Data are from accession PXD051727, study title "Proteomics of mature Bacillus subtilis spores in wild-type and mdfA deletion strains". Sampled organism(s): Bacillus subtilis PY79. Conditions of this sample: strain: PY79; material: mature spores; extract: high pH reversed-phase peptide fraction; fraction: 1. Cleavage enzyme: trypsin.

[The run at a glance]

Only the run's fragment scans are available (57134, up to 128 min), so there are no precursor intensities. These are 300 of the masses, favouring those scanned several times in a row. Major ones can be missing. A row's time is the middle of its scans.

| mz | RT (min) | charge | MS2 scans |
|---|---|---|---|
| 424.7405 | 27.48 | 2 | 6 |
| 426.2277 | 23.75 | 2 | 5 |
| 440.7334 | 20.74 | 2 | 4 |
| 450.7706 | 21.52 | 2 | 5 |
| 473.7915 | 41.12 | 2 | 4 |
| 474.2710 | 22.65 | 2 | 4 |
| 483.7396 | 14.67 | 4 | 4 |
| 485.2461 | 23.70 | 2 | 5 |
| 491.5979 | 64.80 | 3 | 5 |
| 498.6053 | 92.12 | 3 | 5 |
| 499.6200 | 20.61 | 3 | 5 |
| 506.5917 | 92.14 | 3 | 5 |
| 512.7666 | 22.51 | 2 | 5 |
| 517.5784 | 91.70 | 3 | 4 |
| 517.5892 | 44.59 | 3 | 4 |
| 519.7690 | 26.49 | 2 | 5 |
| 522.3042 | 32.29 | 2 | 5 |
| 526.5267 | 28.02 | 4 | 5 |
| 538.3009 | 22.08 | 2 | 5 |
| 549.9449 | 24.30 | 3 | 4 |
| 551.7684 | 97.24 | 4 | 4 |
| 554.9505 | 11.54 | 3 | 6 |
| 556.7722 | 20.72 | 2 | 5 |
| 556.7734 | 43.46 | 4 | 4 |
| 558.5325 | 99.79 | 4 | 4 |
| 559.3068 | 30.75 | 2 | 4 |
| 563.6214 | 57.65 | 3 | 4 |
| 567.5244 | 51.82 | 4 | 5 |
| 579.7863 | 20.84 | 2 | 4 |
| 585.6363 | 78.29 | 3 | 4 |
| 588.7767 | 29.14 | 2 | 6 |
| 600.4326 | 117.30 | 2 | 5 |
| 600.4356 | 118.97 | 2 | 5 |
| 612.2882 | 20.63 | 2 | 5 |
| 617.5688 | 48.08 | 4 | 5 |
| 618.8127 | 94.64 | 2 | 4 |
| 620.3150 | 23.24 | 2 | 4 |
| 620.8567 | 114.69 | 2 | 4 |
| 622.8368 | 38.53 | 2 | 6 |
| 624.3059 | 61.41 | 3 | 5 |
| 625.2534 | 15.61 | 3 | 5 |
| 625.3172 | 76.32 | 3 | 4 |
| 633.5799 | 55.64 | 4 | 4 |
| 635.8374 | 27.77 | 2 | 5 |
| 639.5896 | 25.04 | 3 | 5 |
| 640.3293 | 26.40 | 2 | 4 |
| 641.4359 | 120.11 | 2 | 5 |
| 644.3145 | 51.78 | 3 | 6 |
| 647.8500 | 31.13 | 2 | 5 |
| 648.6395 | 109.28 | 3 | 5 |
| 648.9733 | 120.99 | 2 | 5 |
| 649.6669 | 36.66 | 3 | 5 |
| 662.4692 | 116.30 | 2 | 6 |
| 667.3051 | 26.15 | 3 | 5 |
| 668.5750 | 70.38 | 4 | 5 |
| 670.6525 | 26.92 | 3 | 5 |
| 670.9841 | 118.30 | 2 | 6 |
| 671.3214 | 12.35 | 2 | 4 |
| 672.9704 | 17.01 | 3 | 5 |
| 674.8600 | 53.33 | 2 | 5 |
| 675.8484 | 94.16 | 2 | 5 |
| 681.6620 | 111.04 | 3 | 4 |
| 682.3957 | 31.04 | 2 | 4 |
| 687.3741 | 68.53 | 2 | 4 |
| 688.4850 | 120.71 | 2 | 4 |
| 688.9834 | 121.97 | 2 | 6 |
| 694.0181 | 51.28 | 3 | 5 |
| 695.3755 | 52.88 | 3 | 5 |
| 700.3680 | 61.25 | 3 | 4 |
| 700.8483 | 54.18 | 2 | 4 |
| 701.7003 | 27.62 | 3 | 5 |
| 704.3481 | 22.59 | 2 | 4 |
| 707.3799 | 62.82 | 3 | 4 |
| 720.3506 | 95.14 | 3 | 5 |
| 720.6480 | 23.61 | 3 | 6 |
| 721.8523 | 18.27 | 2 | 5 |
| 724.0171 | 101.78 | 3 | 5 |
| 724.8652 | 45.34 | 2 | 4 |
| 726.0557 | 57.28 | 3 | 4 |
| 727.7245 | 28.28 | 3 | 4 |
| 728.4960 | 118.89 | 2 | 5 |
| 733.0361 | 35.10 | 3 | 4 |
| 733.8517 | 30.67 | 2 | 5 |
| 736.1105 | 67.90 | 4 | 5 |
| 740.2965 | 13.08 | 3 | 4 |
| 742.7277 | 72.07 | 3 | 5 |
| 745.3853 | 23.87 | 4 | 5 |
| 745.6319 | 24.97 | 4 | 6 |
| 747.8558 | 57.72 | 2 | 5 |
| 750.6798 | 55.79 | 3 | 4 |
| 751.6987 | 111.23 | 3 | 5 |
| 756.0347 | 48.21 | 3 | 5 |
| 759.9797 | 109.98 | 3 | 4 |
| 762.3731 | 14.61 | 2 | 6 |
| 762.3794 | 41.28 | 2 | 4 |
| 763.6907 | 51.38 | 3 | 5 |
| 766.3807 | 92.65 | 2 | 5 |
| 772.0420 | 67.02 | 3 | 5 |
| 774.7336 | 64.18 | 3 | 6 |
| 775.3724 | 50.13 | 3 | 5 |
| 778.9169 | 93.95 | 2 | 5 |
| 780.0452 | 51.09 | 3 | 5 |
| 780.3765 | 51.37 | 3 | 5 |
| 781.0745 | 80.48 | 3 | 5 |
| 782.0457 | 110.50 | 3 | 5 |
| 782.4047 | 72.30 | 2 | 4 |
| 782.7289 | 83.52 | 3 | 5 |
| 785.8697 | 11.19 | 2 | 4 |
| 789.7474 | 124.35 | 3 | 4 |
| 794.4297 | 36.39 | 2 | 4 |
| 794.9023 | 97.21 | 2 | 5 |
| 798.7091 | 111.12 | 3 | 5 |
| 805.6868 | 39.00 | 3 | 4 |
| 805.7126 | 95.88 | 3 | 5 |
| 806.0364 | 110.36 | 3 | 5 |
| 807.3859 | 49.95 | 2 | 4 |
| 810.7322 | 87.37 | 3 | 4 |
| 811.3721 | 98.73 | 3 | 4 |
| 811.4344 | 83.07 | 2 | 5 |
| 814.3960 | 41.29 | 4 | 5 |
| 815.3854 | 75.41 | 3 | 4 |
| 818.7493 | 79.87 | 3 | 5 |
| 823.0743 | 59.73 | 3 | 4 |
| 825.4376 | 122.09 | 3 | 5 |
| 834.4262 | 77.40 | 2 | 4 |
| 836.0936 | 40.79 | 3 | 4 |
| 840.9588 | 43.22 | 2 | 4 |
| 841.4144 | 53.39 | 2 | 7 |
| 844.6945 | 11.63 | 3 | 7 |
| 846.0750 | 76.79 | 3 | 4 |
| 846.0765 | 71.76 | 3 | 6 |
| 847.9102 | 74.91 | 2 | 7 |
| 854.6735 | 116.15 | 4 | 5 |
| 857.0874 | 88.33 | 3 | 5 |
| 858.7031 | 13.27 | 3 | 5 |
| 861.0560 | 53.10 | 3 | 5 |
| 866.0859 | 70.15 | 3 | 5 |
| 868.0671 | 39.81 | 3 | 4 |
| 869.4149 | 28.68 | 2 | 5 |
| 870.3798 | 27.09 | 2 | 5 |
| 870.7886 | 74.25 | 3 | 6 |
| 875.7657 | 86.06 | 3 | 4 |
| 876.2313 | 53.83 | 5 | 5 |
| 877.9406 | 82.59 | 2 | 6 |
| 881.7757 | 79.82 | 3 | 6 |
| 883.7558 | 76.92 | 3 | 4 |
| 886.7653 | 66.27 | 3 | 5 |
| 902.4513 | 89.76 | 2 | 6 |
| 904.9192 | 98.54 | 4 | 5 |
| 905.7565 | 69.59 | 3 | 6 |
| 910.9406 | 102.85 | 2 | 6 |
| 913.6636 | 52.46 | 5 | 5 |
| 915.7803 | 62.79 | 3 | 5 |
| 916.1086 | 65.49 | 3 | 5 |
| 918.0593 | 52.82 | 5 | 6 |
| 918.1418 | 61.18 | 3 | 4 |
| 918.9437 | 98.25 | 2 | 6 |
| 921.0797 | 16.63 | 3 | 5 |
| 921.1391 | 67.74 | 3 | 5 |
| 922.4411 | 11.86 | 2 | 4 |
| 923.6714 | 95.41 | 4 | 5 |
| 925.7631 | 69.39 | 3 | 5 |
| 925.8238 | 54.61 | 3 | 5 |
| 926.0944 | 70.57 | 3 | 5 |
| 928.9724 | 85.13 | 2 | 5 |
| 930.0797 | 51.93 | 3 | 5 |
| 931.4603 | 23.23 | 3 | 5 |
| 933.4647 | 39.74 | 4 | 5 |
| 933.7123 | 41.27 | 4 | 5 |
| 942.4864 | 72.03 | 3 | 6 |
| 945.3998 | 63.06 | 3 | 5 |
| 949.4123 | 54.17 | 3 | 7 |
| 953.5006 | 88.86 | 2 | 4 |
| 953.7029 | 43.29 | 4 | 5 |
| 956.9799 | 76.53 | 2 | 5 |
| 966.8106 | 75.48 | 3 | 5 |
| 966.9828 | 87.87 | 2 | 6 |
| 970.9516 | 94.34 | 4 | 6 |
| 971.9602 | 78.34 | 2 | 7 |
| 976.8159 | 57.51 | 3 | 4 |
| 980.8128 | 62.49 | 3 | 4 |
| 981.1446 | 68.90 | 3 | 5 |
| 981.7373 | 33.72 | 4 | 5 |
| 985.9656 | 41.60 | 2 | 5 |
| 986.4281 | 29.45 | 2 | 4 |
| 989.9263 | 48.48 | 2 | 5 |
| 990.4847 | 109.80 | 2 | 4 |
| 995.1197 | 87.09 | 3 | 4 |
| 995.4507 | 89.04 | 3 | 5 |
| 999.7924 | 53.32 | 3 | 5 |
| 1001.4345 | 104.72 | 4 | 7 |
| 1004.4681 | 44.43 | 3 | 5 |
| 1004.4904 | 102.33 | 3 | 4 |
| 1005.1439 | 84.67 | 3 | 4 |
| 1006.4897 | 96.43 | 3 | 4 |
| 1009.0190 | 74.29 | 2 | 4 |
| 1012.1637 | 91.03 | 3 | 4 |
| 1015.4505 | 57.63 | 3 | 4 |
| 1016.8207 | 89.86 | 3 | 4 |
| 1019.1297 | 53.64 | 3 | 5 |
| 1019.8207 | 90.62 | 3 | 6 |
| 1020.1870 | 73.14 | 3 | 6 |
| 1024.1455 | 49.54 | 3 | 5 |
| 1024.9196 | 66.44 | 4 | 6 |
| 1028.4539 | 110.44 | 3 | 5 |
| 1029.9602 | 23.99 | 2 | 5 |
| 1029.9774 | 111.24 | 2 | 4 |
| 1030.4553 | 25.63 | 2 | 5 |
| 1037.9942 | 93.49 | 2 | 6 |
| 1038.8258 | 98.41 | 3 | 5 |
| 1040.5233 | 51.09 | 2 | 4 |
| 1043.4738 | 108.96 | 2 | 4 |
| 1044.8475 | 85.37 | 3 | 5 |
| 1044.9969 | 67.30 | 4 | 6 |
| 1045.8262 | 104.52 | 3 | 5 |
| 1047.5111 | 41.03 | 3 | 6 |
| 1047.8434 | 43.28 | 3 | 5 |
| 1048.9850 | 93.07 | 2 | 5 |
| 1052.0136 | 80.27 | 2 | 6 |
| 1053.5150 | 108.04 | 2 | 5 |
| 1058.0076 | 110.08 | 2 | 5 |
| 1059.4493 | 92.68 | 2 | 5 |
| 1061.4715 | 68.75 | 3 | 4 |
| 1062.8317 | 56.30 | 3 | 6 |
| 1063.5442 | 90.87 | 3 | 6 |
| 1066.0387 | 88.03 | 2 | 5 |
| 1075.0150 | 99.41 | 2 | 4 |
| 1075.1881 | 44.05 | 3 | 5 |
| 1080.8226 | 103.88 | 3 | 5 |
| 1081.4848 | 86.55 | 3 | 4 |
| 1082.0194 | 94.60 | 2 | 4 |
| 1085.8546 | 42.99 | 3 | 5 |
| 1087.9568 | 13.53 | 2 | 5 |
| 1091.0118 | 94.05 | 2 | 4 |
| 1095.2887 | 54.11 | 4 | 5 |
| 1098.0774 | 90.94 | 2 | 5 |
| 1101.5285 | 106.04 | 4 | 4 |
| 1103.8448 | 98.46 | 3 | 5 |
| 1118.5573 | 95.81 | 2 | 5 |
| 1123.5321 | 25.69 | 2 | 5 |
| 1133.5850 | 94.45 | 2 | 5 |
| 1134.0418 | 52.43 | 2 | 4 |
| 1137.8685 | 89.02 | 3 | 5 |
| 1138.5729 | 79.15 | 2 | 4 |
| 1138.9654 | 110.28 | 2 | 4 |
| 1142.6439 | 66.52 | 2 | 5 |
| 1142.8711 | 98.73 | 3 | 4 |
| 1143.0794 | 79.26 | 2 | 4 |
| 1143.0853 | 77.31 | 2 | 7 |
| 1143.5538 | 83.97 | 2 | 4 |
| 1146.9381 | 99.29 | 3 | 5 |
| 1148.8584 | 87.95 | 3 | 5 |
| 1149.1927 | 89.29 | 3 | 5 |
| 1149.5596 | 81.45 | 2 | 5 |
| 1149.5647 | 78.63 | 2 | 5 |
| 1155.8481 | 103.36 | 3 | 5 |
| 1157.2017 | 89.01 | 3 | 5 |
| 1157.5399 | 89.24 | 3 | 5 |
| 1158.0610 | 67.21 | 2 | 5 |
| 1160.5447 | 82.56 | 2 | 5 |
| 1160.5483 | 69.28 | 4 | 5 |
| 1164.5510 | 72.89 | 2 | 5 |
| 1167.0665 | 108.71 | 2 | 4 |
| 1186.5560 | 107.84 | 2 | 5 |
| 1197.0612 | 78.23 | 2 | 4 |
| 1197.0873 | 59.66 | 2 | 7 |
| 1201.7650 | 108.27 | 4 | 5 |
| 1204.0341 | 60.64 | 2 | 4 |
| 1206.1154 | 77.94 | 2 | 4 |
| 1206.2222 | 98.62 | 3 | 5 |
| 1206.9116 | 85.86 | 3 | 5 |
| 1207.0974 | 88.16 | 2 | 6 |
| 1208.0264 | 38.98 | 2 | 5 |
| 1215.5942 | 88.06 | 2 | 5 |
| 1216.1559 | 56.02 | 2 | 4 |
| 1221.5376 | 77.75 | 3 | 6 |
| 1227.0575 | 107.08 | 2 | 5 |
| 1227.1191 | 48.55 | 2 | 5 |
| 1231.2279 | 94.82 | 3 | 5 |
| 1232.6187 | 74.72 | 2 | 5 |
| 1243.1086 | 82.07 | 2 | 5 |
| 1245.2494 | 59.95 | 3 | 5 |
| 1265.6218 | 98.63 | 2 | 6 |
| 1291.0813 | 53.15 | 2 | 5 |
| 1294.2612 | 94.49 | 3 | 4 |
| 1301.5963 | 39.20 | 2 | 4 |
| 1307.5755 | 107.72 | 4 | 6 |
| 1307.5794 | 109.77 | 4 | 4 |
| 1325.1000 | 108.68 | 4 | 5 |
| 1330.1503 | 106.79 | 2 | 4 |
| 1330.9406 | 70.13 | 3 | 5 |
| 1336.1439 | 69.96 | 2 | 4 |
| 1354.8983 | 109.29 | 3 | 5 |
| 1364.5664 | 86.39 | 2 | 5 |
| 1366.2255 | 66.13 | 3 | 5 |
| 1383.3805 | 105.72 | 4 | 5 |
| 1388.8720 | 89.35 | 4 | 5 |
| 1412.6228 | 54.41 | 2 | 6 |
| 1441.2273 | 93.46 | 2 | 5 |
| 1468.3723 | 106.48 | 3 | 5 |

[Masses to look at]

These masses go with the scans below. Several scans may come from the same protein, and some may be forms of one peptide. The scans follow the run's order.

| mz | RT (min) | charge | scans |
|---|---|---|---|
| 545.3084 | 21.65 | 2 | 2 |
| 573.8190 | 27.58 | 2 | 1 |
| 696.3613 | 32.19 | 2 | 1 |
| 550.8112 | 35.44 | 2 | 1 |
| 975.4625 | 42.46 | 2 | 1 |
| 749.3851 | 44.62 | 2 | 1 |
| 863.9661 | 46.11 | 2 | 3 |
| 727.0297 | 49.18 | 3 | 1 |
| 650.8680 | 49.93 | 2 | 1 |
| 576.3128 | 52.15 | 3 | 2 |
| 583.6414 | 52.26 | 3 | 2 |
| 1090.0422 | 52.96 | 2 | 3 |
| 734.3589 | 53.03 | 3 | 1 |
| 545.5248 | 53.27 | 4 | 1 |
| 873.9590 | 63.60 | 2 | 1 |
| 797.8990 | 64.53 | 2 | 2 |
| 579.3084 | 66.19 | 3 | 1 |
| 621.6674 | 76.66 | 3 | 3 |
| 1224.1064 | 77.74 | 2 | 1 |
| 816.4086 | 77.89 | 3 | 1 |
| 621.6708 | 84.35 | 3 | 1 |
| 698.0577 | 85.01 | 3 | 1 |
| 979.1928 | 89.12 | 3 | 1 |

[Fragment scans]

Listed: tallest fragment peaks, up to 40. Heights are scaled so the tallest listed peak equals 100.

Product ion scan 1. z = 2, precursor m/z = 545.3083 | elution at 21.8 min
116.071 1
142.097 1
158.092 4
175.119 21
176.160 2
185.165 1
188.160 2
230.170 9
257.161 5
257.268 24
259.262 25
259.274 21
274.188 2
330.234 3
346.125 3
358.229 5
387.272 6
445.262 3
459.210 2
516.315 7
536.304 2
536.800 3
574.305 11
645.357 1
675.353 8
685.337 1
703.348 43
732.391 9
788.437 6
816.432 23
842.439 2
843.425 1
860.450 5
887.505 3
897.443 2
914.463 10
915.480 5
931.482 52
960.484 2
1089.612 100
Possible peptides:
- [+229.1629]-QSEELVR, probability 99%
From: Stage IV sporulation protein A (spoIVA, P35149)
Labelled peaks:
175.12 y1
274.19 y2
387.27 y3
516.32 y4
645.36 y5
732.39 y6
358.23 b1
445.26 b2
574.31 b3
703.35 b4
816.43 b5
158.09 y1-NH3
257.16 y2-NH3
685.34 b4-H2O
330.23 a1
675.35 a4
788.44 a5
536.30 precursor-H2O++
536.80 precursor-NH3++
1089.61 precursor
346.13 internal SEE
459.21 internal SEEL
230.17 tag ion

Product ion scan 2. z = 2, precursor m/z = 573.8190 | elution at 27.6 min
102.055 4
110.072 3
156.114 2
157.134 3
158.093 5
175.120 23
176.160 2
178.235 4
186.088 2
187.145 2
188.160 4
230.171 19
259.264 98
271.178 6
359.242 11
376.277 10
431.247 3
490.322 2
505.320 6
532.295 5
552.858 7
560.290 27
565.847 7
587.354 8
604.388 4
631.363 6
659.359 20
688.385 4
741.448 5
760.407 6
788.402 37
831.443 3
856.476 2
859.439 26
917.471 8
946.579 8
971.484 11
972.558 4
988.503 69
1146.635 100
Possible peptides:
- [+229.1629]-GGSEVEALR, probability 99%
From: Small ribosomal subunit protein uS3 (rpsC, P21465)
Labelled peaks:
175.12 y1
359.24 y3
587.35 y5
431.25 b3
560.29 b4
659.36 b5
788.40 b6
859.44 b7
158.09 y1-NH3
271.18 y2-NH3
532.30 a4
631.36 a5
760.41 a6
831.44 a7
1146.64 precursor
102.06 imm(E)
230.17 tag ion

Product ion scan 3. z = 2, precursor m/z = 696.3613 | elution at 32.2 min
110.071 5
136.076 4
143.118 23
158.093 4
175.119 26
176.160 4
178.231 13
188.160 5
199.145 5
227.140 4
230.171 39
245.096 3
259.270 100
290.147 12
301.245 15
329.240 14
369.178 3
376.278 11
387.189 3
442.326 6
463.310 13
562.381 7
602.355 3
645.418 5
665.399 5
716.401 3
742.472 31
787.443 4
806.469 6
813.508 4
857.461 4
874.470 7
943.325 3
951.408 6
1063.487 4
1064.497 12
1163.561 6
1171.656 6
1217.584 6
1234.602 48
Possible peptides:
- [+229.1629]-VIC[+57.0215]NASVEDR, probability 99%
From: Ribonuclease PH (rph, P28619)
Labelled peaks:
175.12 y1
290.15 y2
1063.49 y9
329.24 b1
442.33 b2
602.36 b3
716.40 b4
787.44 b5
874.47 b6
158.09 y1-NH3
301.25 a1
387.19 internal ASVE
230.17 tag ion

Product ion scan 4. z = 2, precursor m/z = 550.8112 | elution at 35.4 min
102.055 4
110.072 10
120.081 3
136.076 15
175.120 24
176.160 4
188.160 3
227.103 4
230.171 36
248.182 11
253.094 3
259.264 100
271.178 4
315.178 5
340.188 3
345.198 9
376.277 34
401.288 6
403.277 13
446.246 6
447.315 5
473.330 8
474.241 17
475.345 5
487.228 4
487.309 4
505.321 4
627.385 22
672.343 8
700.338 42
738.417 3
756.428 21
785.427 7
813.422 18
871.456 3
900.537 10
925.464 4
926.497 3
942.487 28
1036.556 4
Possible peptides:
- [+229.1629]-DEPEIIR, probability 98%
From: Stage IV sporulation protein A (spoIVA, P35149)
Labelled peaks:
175.12 y1
401.29 y3
627.39 y5
756.43 y6
345.20 b1
474.24 b2
700.34 b4
813.42 b5
271.18 y2-NH3
738.42 y6-H2O
446.25 a2
672.34 a4
785.43 a5
340.19 internal PEI
102.06 imm(E)
230.17 tag ion

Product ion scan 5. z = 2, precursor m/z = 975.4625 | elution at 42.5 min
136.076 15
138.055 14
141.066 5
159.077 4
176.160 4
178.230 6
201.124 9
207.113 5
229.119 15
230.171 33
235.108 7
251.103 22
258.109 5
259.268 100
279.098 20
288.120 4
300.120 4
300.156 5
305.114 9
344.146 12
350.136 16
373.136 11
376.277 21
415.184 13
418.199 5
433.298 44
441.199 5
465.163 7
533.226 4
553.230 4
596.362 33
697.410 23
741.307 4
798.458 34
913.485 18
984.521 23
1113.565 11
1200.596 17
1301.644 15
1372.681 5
Possible peptides:
- ADIDYATSEADTTYGK[+229.1629], probability 99%
From: Small ribosomal subunit protein uS3 (rpsC, P21465)
Labelled peaks:
376.28 y1
433.30 y2
596.36 y3
697.41 y4
798.46 y5
913.49 y6
984.52 y7
1113.57 y8
1200.60 y9
1301.64 y10
1372.68 y11
300.16 b3
415.18 b4
159.08 a2
201.12 internal DI-CO
207.11 internal YA-CO
229.12 internal DI
235.11 internal YA
251.10 internal DY-CO
279.10 internal DY
288.12 internal SEA
344.15 internal DID
350.14 internal DYA
136.08 imm(Y)
230.17 tag ion

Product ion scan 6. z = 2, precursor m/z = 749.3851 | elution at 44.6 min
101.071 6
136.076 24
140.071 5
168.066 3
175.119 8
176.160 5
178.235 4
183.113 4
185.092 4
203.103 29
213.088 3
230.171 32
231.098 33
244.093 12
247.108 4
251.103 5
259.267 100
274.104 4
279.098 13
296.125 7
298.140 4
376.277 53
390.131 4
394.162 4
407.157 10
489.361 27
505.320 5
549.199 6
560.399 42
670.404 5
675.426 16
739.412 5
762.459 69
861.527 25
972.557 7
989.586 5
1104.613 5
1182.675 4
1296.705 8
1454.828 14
Possible peptides:
- TEYDQVSDALK[+229.1629], probability 99%
From: Stage IV sporulation protein A (spoIVA, P35149)
Labelled peaks:
376.28 y1
489.36 y2
560.40 y3
675.43 y4
762.46 y5
861.53 y6
989.59 y7
1104.61 y8
231.10 b2
394.16 b3
972.56 y7-NH3
213.09 b2-H2O
203.10 a2
244.09 internal DQ
251.10 internal YD-CO
274.10 internal SDA
279.10 internal YD
407.16 internal YDQ
101.07 imm(Q)
136.08 imm(Y)
230.17 tag ion

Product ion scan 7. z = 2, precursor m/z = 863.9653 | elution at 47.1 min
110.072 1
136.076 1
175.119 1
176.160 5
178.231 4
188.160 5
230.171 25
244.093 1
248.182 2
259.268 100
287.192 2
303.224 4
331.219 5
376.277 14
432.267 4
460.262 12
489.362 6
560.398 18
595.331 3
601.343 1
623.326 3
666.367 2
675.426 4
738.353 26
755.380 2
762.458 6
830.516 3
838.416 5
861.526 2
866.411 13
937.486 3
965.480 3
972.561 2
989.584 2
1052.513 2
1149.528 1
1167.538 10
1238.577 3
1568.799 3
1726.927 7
Compared with scan 6, the neutral mass is about 229.16 Da heavier. Shared peaks include that scan's y1, y2, y3, y4, y5, y6 and y7. Shifted by that mass: scan 6's b2 to 460.26, b3 to 623.33.
Possible peptides:
- [+229.1629]-TEYDQVSDALK[+229.1629], probability 99%
From: Stage IV sporulation protein A (spoIVA, P35149)
Labelled peaks:
376.28 y1
489.36 y2
560.40 y3
675.43 y4
762.46 y5
861.53 y6
989.58 y7
331.22 b1
460.26 b2
623.33 b3
738.35 b4
866.41 b5
965.48 b6
1052.51 b7
1167.54 b8
1238.58 b9
972.56 y7-NH3
1149.53 b8-H2O
303.22 a1
432.27 a2
595.33 a3
838.42 a5
937.49 a6
1726.93 precursor
244.09 internal DQ
136.08 imm(Y)
230.17 tag ion

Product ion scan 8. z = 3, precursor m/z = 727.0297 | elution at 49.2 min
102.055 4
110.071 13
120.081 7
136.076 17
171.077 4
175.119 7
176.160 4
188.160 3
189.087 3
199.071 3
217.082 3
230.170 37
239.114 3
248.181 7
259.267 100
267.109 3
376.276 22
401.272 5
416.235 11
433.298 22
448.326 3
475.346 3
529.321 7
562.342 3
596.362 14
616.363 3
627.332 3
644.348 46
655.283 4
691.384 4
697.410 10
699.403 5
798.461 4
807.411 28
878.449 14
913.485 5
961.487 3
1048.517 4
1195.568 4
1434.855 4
Relative to scan 5, the neutral mass is about 229.16 Da heavier. The peaks in common include scan 5's y1, y2, y3, y4, y5 and y6. Moved by the same mass: scan 5's b3 to 529.32, b4 to 644.35.
Possible peptides:
- [+229.1629]-ADIDYATSEADTTYGK[+229.1629], probability 99%
From: Small ribosomal subunit protein uS3 (rpsC, P21465)
Labelled peaks:
376.28 y1
433.30 y2
596.36 y3
697.41 y4
798.46 y5
913.49 y6
416.24 b2
529.32 b3
644.35 b4
807.41 b5
878.45 b6
1195.57 b9
961.49 b7-H2O
1048.52 b8-H2O
171.08 internal TS-H2O
189.09 internal TS
199.07 internal SE-H2O
217.08 internal SE
102.06 imm(E)
136.08 imm(Y)
230.17 tag ion

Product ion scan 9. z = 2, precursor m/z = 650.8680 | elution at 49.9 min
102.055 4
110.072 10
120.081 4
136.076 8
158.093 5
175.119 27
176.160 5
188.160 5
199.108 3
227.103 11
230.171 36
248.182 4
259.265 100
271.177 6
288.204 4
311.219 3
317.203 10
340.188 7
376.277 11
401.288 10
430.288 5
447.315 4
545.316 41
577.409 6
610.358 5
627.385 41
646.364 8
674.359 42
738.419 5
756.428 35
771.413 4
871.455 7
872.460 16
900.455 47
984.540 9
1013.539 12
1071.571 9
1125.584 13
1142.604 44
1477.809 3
Against scan 4, this peptide measures about 200.11 Da heavier. Shared peaks include scan 4's y1, y3, y5 and y6. Shifted by that mass: scan 4's b1 to 545.32 (b3 here), b2 to 674.36 (b4 here), b4 to 900.46 (b6 here), b5 to 1013.54 (b7 here).
Possible peptides:
- [+229.1629]-SLDEPEIIR, probability 99%
From: Stage IV sporulation protein A (spoIVA, P35149)
Labelled peaks:
175.12 y1
288.20 y2
401.29 y3
627.39 y5
756.43 y6
871.46 y7
984.54 y8
317.20 b1
430.29 b2
545.32 b3
674.36 b4
771.41 b5
900.46 b6
1013.54 b7
158.09 y1-NH3
271.18 y2-NH3
610.36 y5-NH3
738.42 y6-H2O
646.36 a4
872.46 a6
199.11 internal EP-CO
227.10 internal EP
340.19 internal PEI
102.06 imm(E)
230.17 tag ion

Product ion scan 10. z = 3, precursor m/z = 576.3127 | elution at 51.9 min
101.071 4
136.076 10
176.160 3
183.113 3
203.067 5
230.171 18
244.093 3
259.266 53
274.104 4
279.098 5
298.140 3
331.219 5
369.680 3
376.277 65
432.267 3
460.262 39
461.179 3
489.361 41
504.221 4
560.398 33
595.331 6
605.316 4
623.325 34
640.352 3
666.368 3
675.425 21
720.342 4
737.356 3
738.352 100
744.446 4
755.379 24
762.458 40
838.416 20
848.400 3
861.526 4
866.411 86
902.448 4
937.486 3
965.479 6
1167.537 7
Same neutral mass as scan 7, at another charge, but 5 min later. Recurring here: scan 7's b6, b8, y1, y2, y3, y4, y5 and y6.
Possible peptides:
- [+229.1629]-TEYDQVSDALK[+229.1629], probability 99%
From: Stage IV sporulation protein A (spoIVA, P35149)
Labelled peaks:
376.28 y1
489.36 y2
560.40 y3
675.43 y4
762.46 y5
861.53 y6
331.22 b1
460.26 b2
623.33 b3
738.35 b4
866.41 b5
965.48 b6
1167.54 b8
744.45 y5-H2O
605.32 b3-H2O
720.34 b4-H2O
848.40 b5-H2O
432.27 a2
595.33 a3
838.42 a5
937.49 a6
203.07 internal SD
244.09 internal DQ
274.10 internal SDA
279.10 internal YD
101.07 imm(Q)
136.08 imm(Y)
230.17 tag ion

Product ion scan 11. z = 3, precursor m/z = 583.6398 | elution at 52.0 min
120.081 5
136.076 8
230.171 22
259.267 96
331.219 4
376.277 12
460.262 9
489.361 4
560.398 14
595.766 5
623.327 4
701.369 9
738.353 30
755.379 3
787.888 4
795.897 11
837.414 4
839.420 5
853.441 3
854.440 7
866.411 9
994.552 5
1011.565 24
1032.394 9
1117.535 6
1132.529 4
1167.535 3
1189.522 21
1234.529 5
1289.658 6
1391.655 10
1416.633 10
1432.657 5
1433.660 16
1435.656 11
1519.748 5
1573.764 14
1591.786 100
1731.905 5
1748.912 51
Compared with scan 10, the neutral mass is about 21.98 Da heavier. Shared peaks include scan 10's b1, b2, b3, b4, b5, y1, y2 and y3. Shifted by that mass: scan 10's b8 to 1189.52.
Possible peptides:
- [+229.1629]-TEYDQVSDALK[+229.1629] with a sodium ion in place of a proton (+21.982 Da); the site is not settled, probability 90%
From: Stage IV sporulation protein A (spoIVA, P35149)
Labelled peaks:
376.28 y1
489.36 y2
560.40 y3
1011.57 y7
1289.66 y9
331.22 b1
460.26 b2
623.33 b3
738.35 b4
866.41 b5
1189.52 b8
1748.91 precursor
136.08 imm(Y)
230.17 tag ion

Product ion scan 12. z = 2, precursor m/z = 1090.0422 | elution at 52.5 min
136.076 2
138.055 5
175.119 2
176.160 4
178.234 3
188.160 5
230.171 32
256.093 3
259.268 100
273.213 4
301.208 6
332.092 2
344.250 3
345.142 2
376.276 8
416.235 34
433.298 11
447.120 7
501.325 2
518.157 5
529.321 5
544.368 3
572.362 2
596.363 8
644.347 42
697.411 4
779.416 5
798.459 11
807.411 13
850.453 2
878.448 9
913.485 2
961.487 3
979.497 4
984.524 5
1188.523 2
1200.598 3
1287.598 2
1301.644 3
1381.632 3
The same neutral mass as scan 8, at another charge, but 3 min later. Recurring here: scan 8's b5, b6, y1, y2, y3, y4, y5 and y6.
Possible peptides:
- [+229.1629]-ADIDYATSEADTTYGK[+229.1629], probability 99%
From: Small ribosomal subunit protein uS3 (rpsC, P21465)
Labelled peaks:
376.28 y1
433.30 y2
596.36 y3
697.41 y4
798.46 y5
913.49 y6
984.52 y7
1200.60 y9
1301.64 y10
301.21 b1
416.24 b2
529.32 b3
644.35 b4
807.41 b5
878.45 b6
979.50 b7
1381.63 b11
961.49 b7-H2O
273.21 a1
501.33 a3
779.42 a5
850.45 a6
136.08 imm(Y)
230.17 tag ion

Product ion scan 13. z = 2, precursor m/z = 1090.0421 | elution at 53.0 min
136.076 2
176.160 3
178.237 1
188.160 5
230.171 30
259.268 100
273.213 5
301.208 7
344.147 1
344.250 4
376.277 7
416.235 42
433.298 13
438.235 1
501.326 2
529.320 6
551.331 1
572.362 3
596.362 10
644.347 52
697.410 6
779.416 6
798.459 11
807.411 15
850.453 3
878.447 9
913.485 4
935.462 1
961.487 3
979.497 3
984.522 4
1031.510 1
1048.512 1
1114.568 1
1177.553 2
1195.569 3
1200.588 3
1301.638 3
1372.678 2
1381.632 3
The same precursor as scan 12. Recurring here: scan 12's y2, y3, y4, y5, y6, y7, y9 and y10.
Possible peptides:
- [+229.1629]-ADIDYATSEADTTYGK[+229.1629], probability 99%
From: Small ribosomal subunit protein uS3 (rpsC, P21465)
Labelled peaks:
376.28 y1
433.30 y2
596.36 y3
697.41 y4
798.46 y5
913.49 y6
984.52 y7
1200.59 y9
1301.64 y10
1372.68 y11
301.21 b1
416.24 b2
529.32 b3
644.35 b4
807.41 b5
878.45 b6
979.50 b7
1195.57 b9
1381.63 b11
961.49 b7-H2O
1048.51 b8-H2O
1177.55 b9-H2O
273.21 a1
501.33 a3
779.42 a5
850.45 a6
344.15 internal DID
136.08 imm(Y)
230.17 tag ion

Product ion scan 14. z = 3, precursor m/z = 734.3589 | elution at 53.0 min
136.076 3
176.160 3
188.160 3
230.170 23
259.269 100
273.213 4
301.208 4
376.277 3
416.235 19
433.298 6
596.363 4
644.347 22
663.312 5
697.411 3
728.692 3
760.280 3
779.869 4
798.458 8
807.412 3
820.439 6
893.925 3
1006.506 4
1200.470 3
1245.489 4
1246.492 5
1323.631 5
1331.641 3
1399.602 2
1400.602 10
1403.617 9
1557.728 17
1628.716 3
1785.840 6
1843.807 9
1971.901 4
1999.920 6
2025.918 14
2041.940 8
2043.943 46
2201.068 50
Compared with scan 12, the neutral mass is about 21.99 Da heavier. Recurring here: that scan's b2, b4, b5, y1, y2, y3, y4 and y5. Moved by the same mass: scan 12's b11 to 1403.62, y10 to 1323.63.
Possible peptides:
- [+229.1629]-ADIDYATSEADTTYGK[+229.1629] with a sodium ion in place of a proton (+21.982 Da) (unlocalised), probability 90%
From: Small ribosomal subunit protein uS3 (rpsC, P21465)
Labelled peaks:
376.28 y1
433.30 y2
596.36 y3
697.41 y4
798.46 y5
1323.63 y10
1557.73 y12
1785.84 y14
301.21 b1
416.24 b2
644.35 b4
807.41 b5
1403.62 b11
273.21 a1
728.69 precursor-NH3+++
2201.07 precursor
136.08 imm(Y)
230.17 tag ion

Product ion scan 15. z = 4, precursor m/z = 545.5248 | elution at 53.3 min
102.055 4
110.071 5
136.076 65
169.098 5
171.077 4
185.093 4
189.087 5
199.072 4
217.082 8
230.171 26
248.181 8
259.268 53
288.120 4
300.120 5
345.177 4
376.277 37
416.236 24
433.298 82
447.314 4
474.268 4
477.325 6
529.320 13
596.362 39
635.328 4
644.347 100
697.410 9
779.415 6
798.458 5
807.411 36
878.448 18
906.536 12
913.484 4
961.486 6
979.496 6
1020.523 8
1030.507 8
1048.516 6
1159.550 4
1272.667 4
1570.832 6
Same neutral mass as scan 12, at another charge. Shared peaks include that scan's b6, b7, y1, y2, y3, y4, y5 and y6.
Possible peptides:
- [+229.1629]-ADIDYATSEADTTYGK[+229.1629], probability 99%
From: Small ribosomal subunit protein uS3 (rpsC, P21465)
Labelled peaks:
376.28 y1
433.30 y2
596.36 y3
697.41 y4
798.46 y5
913.48 y6
416.24 b2
529.32 b3
644.35 b4
807.41 b5
878.45 b6
979.50 b7
961.49 b7-H2O
1048.52 b8-H2O
779.42 a5
171.08 internal TS-H2O
189.09 internal TS
199.07 internal SE-H2O
217.08 internal SE
288.12 internal SEA
102.06 imm(E)
136.08 imm(Y)
230.17 tag ion

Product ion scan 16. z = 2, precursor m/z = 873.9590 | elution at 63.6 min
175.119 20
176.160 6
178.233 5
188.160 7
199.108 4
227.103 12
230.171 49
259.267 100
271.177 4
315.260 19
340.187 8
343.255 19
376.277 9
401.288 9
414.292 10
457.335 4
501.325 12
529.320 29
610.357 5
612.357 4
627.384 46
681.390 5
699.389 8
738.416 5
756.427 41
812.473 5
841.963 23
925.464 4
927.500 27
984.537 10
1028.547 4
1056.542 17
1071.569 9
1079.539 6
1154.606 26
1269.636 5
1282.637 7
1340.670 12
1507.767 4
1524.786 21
Compared with scan 9, the neutral mass is about 446.18 Da heavier. The peaks in common include that scan's y1, y3, y5, y6 and y8.
Possible peptides:
- [+229.1629]-LADM[+15.9949]SLDEPEIIR, probability 99%
From: Stage IV sporulation protein A (spoIVA, P35149)
Labelled peaks:
175.12 y1
401.29 y3
627.38 y5
756.43 y6
984.54 y8
1071.57 y9
343.26 b1
414.29 b2
529.32 b3
271.18 y2-NH3
610.36 y5-NH3
738.42 y6-H2O
1154.61 y10-CH4SO
1269.64 y11-CH4SO
1340.67 y12-CH4SO
612.36 b4-CH4SO
699.39 b5-CH4SO
812.47 b6-CH4SO
927.50 b7-CH4SO
1056.54 b8-CH4SO
1282.64 b10-CH4SO
315.26 a1
501.33 a3
841.96 precursor-CH4SO++
340.19 internal PEI
230.17 tag ion

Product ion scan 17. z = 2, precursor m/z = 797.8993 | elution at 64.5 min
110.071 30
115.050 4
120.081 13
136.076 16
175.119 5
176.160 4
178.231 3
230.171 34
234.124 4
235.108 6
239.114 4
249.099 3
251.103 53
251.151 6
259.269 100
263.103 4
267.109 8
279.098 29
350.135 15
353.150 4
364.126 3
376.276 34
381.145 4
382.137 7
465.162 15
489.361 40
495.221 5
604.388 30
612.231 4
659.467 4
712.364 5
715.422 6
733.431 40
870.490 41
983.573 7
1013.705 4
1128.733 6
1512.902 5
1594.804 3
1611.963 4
Possible peptides:
- DYADFLHEDLK[+229.1629], probability 99%
From: Small ribosomal subunit protein uS3 (rpsC, P21465)
Labelled peaks:
376.28 y1
489.36 y2
604.39 y3
733.43 y4
870.49 y5
983.57 y6
279.10 b2
350.14 b3
465.16 b4
612.23 b5
715.42 y4-H2O
251.10 a2
1594.80 precursor
235.11 internal YA
239.11 internal HE-CO
249.10 internal HE-H2O
251.15 internal LH
263.10 internal DF
267.11 internal HE
364.13 internal HED-H2O
382.14 internal HED
495.22 internal LHED
110.07 imm(H)
120.08 imm(F)
136.08 imm(Y)
230.17 tag ion

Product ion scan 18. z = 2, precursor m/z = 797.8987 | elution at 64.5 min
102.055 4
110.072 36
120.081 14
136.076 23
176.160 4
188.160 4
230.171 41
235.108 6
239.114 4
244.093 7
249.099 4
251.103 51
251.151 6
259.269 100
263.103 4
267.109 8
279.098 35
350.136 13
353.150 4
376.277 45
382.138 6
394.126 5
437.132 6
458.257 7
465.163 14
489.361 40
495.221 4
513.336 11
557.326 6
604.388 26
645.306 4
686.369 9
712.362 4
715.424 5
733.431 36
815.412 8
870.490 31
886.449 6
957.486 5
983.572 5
Same precursor as scan 17 and at about the same time. Shared peaks include scan 17's b3, b4, y1, y2, y3, y4, y5 and y6.
Possible peptides:
- DYADFLHEDLK[+229.1629], probability 99%
From: Small ribosomal subunit protein uS3 (rpsC, P21465)
Labelled peaks:
376.28 y1
489.36 y2
604.39 y3
733.43 y4
870.49 y5
983.57 y6
279.10 b2
350.14 b3
465.16 b4
715.42 y4-H2O
251.10 a2
235.11 internal YA
239.11 internal HE-CO
249.10 internal HE-H2O
251.15 internal LH
263.10 internal DF
267.11 internal HE
382.14 internal HED
495.22 internal LHED
102.06 imm(E)
110.07 imm(H)
120.08 imm(F)
136.08 imm(Y)
230.17 tag ion

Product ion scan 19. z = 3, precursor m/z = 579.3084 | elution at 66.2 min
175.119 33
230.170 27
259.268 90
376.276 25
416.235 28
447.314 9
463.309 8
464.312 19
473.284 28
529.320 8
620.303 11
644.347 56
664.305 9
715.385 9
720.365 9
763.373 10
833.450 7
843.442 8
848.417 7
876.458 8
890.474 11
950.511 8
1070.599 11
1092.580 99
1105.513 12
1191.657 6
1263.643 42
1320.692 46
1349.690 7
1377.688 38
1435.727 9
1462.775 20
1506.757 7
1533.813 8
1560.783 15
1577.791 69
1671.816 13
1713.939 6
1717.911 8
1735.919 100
Possible peptides:
- [+229.1629]-ADLDAQLVADNIAR with a sodium ion in place of a proton (+21.982 Da); the site is not settled, probability 90%
From: Small ribosomal subunit protein uS3 (rpsC, P21465)
Labelled peaks:
175.12 y1
473.28 y4
1092.58 y10
1320.69 y12
1435.73 y13
416.24 b2
529.32 b3
644.35 b4
715.39 b5
843.44 b6
1263.64 b10
1377.69 b11
664.31 y6-NH3
763.37 y7-NH3
876.46 y8-NH3
1349.69 a11
1735.92 precursor
230.17 tag ion

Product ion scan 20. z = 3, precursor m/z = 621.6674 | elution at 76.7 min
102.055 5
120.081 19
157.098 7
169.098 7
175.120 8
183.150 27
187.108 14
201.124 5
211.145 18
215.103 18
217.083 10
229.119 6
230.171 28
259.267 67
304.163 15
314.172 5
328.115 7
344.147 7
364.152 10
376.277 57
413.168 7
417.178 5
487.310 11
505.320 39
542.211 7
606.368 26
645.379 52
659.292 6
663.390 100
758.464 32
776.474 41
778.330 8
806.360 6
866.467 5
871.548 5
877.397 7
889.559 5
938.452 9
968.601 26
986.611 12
Possible peptides:
- VDVESEFAPIIGTEK[+229.1629], probability 99%
From: Stage IV sporulation protein A (spoIVA, P35149)
Labelled peaks:
376.28 y1
505.32 y2
606.37 y3
663.39 y4
776.47 y5
889.56 y6
986.61 y7
215.10 b2
314.17 b3
659.29 b6
806.36 b7
877.40 b8
487.31 y2-H2O
645.38 y4-H2O
758.46 y5-H2O
871.55 y6-H2O
968.60 y7-H2O
187.11 a2
169.10 internal AP
183.15 internal PI-CO
201.12 internal VE-CO
211.15 internal PI
217.08 internal ES
229.12 internal VE
344.15 internal DVE
364.15 internal SEF
102.06 imm(E)
120.08 imm(F)
230.17 tag ion

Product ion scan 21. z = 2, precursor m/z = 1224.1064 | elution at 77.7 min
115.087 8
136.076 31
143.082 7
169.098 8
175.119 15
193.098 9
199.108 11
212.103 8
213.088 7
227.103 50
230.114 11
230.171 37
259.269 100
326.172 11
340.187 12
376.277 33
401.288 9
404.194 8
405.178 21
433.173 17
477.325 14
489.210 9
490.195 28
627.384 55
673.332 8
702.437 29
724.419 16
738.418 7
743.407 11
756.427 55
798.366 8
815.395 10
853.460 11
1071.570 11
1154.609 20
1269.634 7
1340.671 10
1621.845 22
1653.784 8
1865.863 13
Against scan 16, this peptide measures about 700.29 Da heavier. The peaks in common include that scan's y1, y3, y5, y6 and y9.
Possible peptides:
- QTGYGIAAPALADM[+15.9949]SLDEPEIIR, probability 90%
From: Stage IV sporulation protein A (spoIVA, P35149)
Labelled peaks:
175.12 y1
401.29 y3
627.38 y5
756.43 y6
1071.57 y9
230.11 b2
738.42 y6-H2O
1154.61 y10-CH4SO
1269.63 y11-CH4SO
1340.67 y12-CH4SO
1621.85 y15-CH4SO
212.10 b2-H2O
213.09 b2-NH3
433.17 b4-NH3
489.21 b5-H2O
490.20 b5-NH3
673.33 b7-H2O
340.19 internal PEI
136.08 imm(Y)

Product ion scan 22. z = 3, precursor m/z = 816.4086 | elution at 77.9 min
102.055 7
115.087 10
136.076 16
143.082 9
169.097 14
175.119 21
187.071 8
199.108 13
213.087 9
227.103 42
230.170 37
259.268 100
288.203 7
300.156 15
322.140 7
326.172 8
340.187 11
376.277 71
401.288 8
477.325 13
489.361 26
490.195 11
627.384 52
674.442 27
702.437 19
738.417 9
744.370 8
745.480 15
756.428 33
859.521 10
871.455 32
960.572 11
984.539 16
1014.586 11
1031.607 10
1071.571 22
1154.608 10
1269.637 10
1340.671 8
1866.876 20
The same neutral mass as scan 21, in a different charge state and at about the same time. Recurring here: scan 21's y1, y3, y5, y6 and y9.
Possible peptides:
- QTGYGIAAPALADM[+15.9949]SLDEPEIIR, probability 90%
From: Stage IV sporulation protein A (spoIVA, P35149)
Labelled peaks:
175.12 y1
288.20 y2
401.29 y3
627.38 y5
756.43 y6
871.46 y7
984.54 y8
1071.57 y9
738.42 y6-H2O
1154.61 y10-CH4SO
1269.64 y11-CH4SO
1340.67 y12-CH4SO
213.09 b2-NH3
490.20 b5-NH3
744.37 b8-H2O
300.16 internal LAD
322.14 internal TGY
340.19 internal PEI
102.06 imm(E)
136.08 imm(Y)

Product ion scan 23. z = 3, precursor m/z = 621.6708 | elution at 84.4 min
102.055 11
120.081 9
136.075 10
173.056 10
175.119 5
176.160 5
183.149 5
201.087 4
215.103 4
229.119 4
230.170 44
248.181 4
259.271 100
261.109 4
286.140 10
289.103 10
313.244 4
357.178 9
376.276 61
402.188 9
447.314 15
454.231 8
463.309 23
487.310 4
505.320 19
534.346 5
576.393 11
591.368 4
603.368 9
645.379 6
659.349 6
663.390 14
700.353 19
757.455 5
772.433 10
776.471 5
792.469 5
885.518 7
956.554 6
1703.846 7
The same precursor as scan 20, but 8 min later. Recurring here: that scan's b2, y1, y2, y4 and y5.
Possible peptides:
- VDVESEFAPIIGTEK[+229.1629], probability 90%
From: Stage IV sporulation protein A (spoIVA, P35149)
Labelled peaks:
376.28 y1
505.32 y2
663.39 y4
776.47 y5
215.10 b2
487.31 y2-H2O
645.38 y4-H2O
102.06 imm(E)
120.08 imm(F)
230.17 tag ion

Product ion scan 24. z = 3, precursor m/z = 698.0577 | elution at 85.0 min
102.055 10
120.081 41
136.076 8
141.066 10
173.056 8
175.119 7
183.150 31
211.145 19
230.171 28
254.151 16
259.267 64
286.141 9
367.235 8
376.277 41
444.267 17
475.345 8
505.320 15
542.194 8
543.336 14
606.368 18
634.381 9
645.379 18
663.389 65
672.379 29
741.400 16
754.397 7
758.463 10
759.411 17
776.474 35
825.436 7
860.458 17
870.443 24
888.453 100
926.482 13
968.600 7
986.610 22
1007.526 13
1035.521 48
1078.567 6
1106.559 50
Relative to scan 23, this peptide measures about 229.16 Da heavier. The peaks in common include that scan's y1, y2, y4 and y5. Shifted by that mass: scan 23's b2 to 444.27.
Possible peptides:
- [+229.1629]-VDVESEFAPIIGTEK[+229.1629], probability 99%
From: Stage IV sporulation protein A (spoIVA, P35149)
Labelled peaks:
376.28 y1
505.32 y2
606.37 y3
663.39 y4
776.47 y5
986.61 y7
444.27 b2
543.34 b3
672.38 b4
759.41 b5
888.45 b6
1035.52 b7
1106.56 b8
645.38 y4-H2O
758.46 y5-H2O
968.60 y7-H2O
741.40 b5-H2O
870.44 b6-H2O
860.46 a6
1007.53 a7
1078.57 a8
183.15 internal PI-CO
211.15 internal PI
102.06 imm(E)
120.08 imm(F)
230.17 tag ion

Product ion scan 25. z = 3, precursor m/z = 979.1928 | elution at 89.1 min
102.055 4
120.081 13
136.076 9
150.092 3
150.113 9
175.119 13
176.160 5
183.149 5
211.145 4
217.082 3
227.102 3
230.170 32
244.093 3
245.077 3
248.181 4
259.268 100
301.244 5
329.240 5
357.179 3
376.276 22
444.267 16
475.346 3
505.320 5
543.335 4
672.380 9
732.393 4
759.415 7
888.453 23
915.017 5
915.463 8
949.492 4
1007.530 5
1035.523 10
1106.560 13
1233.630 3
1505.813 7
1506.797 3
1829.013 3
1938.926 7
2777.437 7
Possible peptides:
- [+229.1629]-VDVESEFAPIIGTEK[+229.1629]Q[+0.9840]SEELVR picked at isotope +1, probability 90%
From: Stage IV sporulation protein A (spoIVA, P35149)
Labelled peaks:
175.12 y1
732.39 y6
1505.81 y11
1829.01 y14
915.02 y14++
329.24 b1
444.27 b2
543.34 b3
672.38 b4
759.42 b5
888.45 b6
1035.52 b7
1106.56 b8
301.24 a1
1007.53 a7
102.06 imm(E)
120.08 imm(F)
230.17 tag ion

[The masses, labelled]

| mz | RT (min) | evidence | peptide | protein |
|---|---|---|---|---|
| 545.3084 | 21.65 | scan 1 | [+229.1629]-QSEELVR | spoIVA |
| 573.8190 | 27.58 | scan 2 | [+229.1629]-GGSEVEALR | rpsC |
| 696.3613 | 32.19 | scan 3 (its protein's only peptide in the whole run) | [+229.1629]-VIC[+57.0215]NASVEDR | rph (rests on one peptide) |
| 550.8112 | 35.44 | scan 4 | [+229.1629]-DEPEIIR | spoIVA |
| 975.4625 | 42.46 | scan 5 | ADIDYATSEADTTYGK[+229.1629] | rpsC |
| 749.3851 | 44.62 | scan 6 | TEYDQVSDALK[+229.1629] | spoIVA |
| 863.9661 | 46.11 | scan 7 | [+229.1629]-TEYDQVSDALK[+229.1629] | spoIVA |
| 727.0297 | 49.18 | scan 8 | [+229.1629]-ADIDYATSEADTTYGK[+229.1629] | rpsC |
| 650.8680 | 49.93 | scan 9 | [+229.1629]-SLDEPEIIR | spoIVA |
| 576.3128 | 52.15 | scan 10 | [+229.1629]-TEYDQVSDALK[+229.1629] | spoIVA |
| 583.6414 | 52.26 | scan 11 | [+229.1629]-TEYDQVSDALK[+229.1629] and a sodium ion in place of a proton (+21.982 Da), position not fixed by the fragments | spoIVA |
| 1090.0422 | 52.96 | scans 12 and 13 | [+229.1629]-ADIDYATSEADTTYGK[+229.1629] | rpsC |
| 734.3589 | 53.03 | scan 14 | [+229.1629]-ADIDYATSEADTTYGK[+229.1629] with a sodium ion in place of a proton (+21.982 Da); the site is not settled | rpsC |
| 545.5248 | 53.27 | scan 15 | [+229.1629]-ADIDYATSEADTTYGK[+229.1629] | rpsC |
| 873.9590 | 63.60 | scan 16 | [+229.1629]-LADM[+15.9949]SLDEPEIIR | spoIVA |
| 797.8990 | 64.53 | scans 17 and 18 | DYADFLHEDLK[+229.1629] | rpsC |
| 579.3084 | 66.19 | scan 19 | [+229.1629]-ADLDAQLVADNIAR and a sodium ion in place of a proton (+21.982 Da), position not fixed by the fragments | rpsC |
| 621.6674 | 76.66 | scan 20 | VDVESEFAPIIGTEK[+229.1629] | spoIVA |
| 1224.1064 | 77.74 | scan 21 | QTGYGIAAPALADM[+15.9949]SLDEPEIIR | spoIVA |
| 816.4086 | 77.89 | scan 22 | QTGYGIAAPALADM[+15.9949]SLDEPEIIR | spoIVA |
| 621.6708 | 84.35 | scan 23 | VDVESEFAPIIGTEK[+229.1629] | spoIVA |
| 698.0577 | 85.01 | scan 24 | [+229.1629]-VDVESEFAPIIGTEK[+229.1629] | spoIVA |
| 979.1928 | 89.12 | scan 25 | [+229.1629]-VDVESEFAPIIGTEK[+229.1629]Q[+0.9840]SEELVR picked at isotope +1 | spoIVA |

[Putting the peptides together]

- Scans 1, 4, 6, 7, 9, 10, 11, 16, 20, 21, 22, 23, 24 and 25: 8 peptides of Stage IV sporulation protein A (spoIVA, P35149). These scans cover residues 348-358, 362-384 and 405-426 of its 492 residues.
- Scans 2, 5, 8, 12, 13, 14, 15, 17, 18 and 19: 4 peptides of Small ribosomal subunit protein uS3 (rpsC, P21465). These scans cover residues 27-37, 79-87, 108-121 and 179-194 of its 218 residues.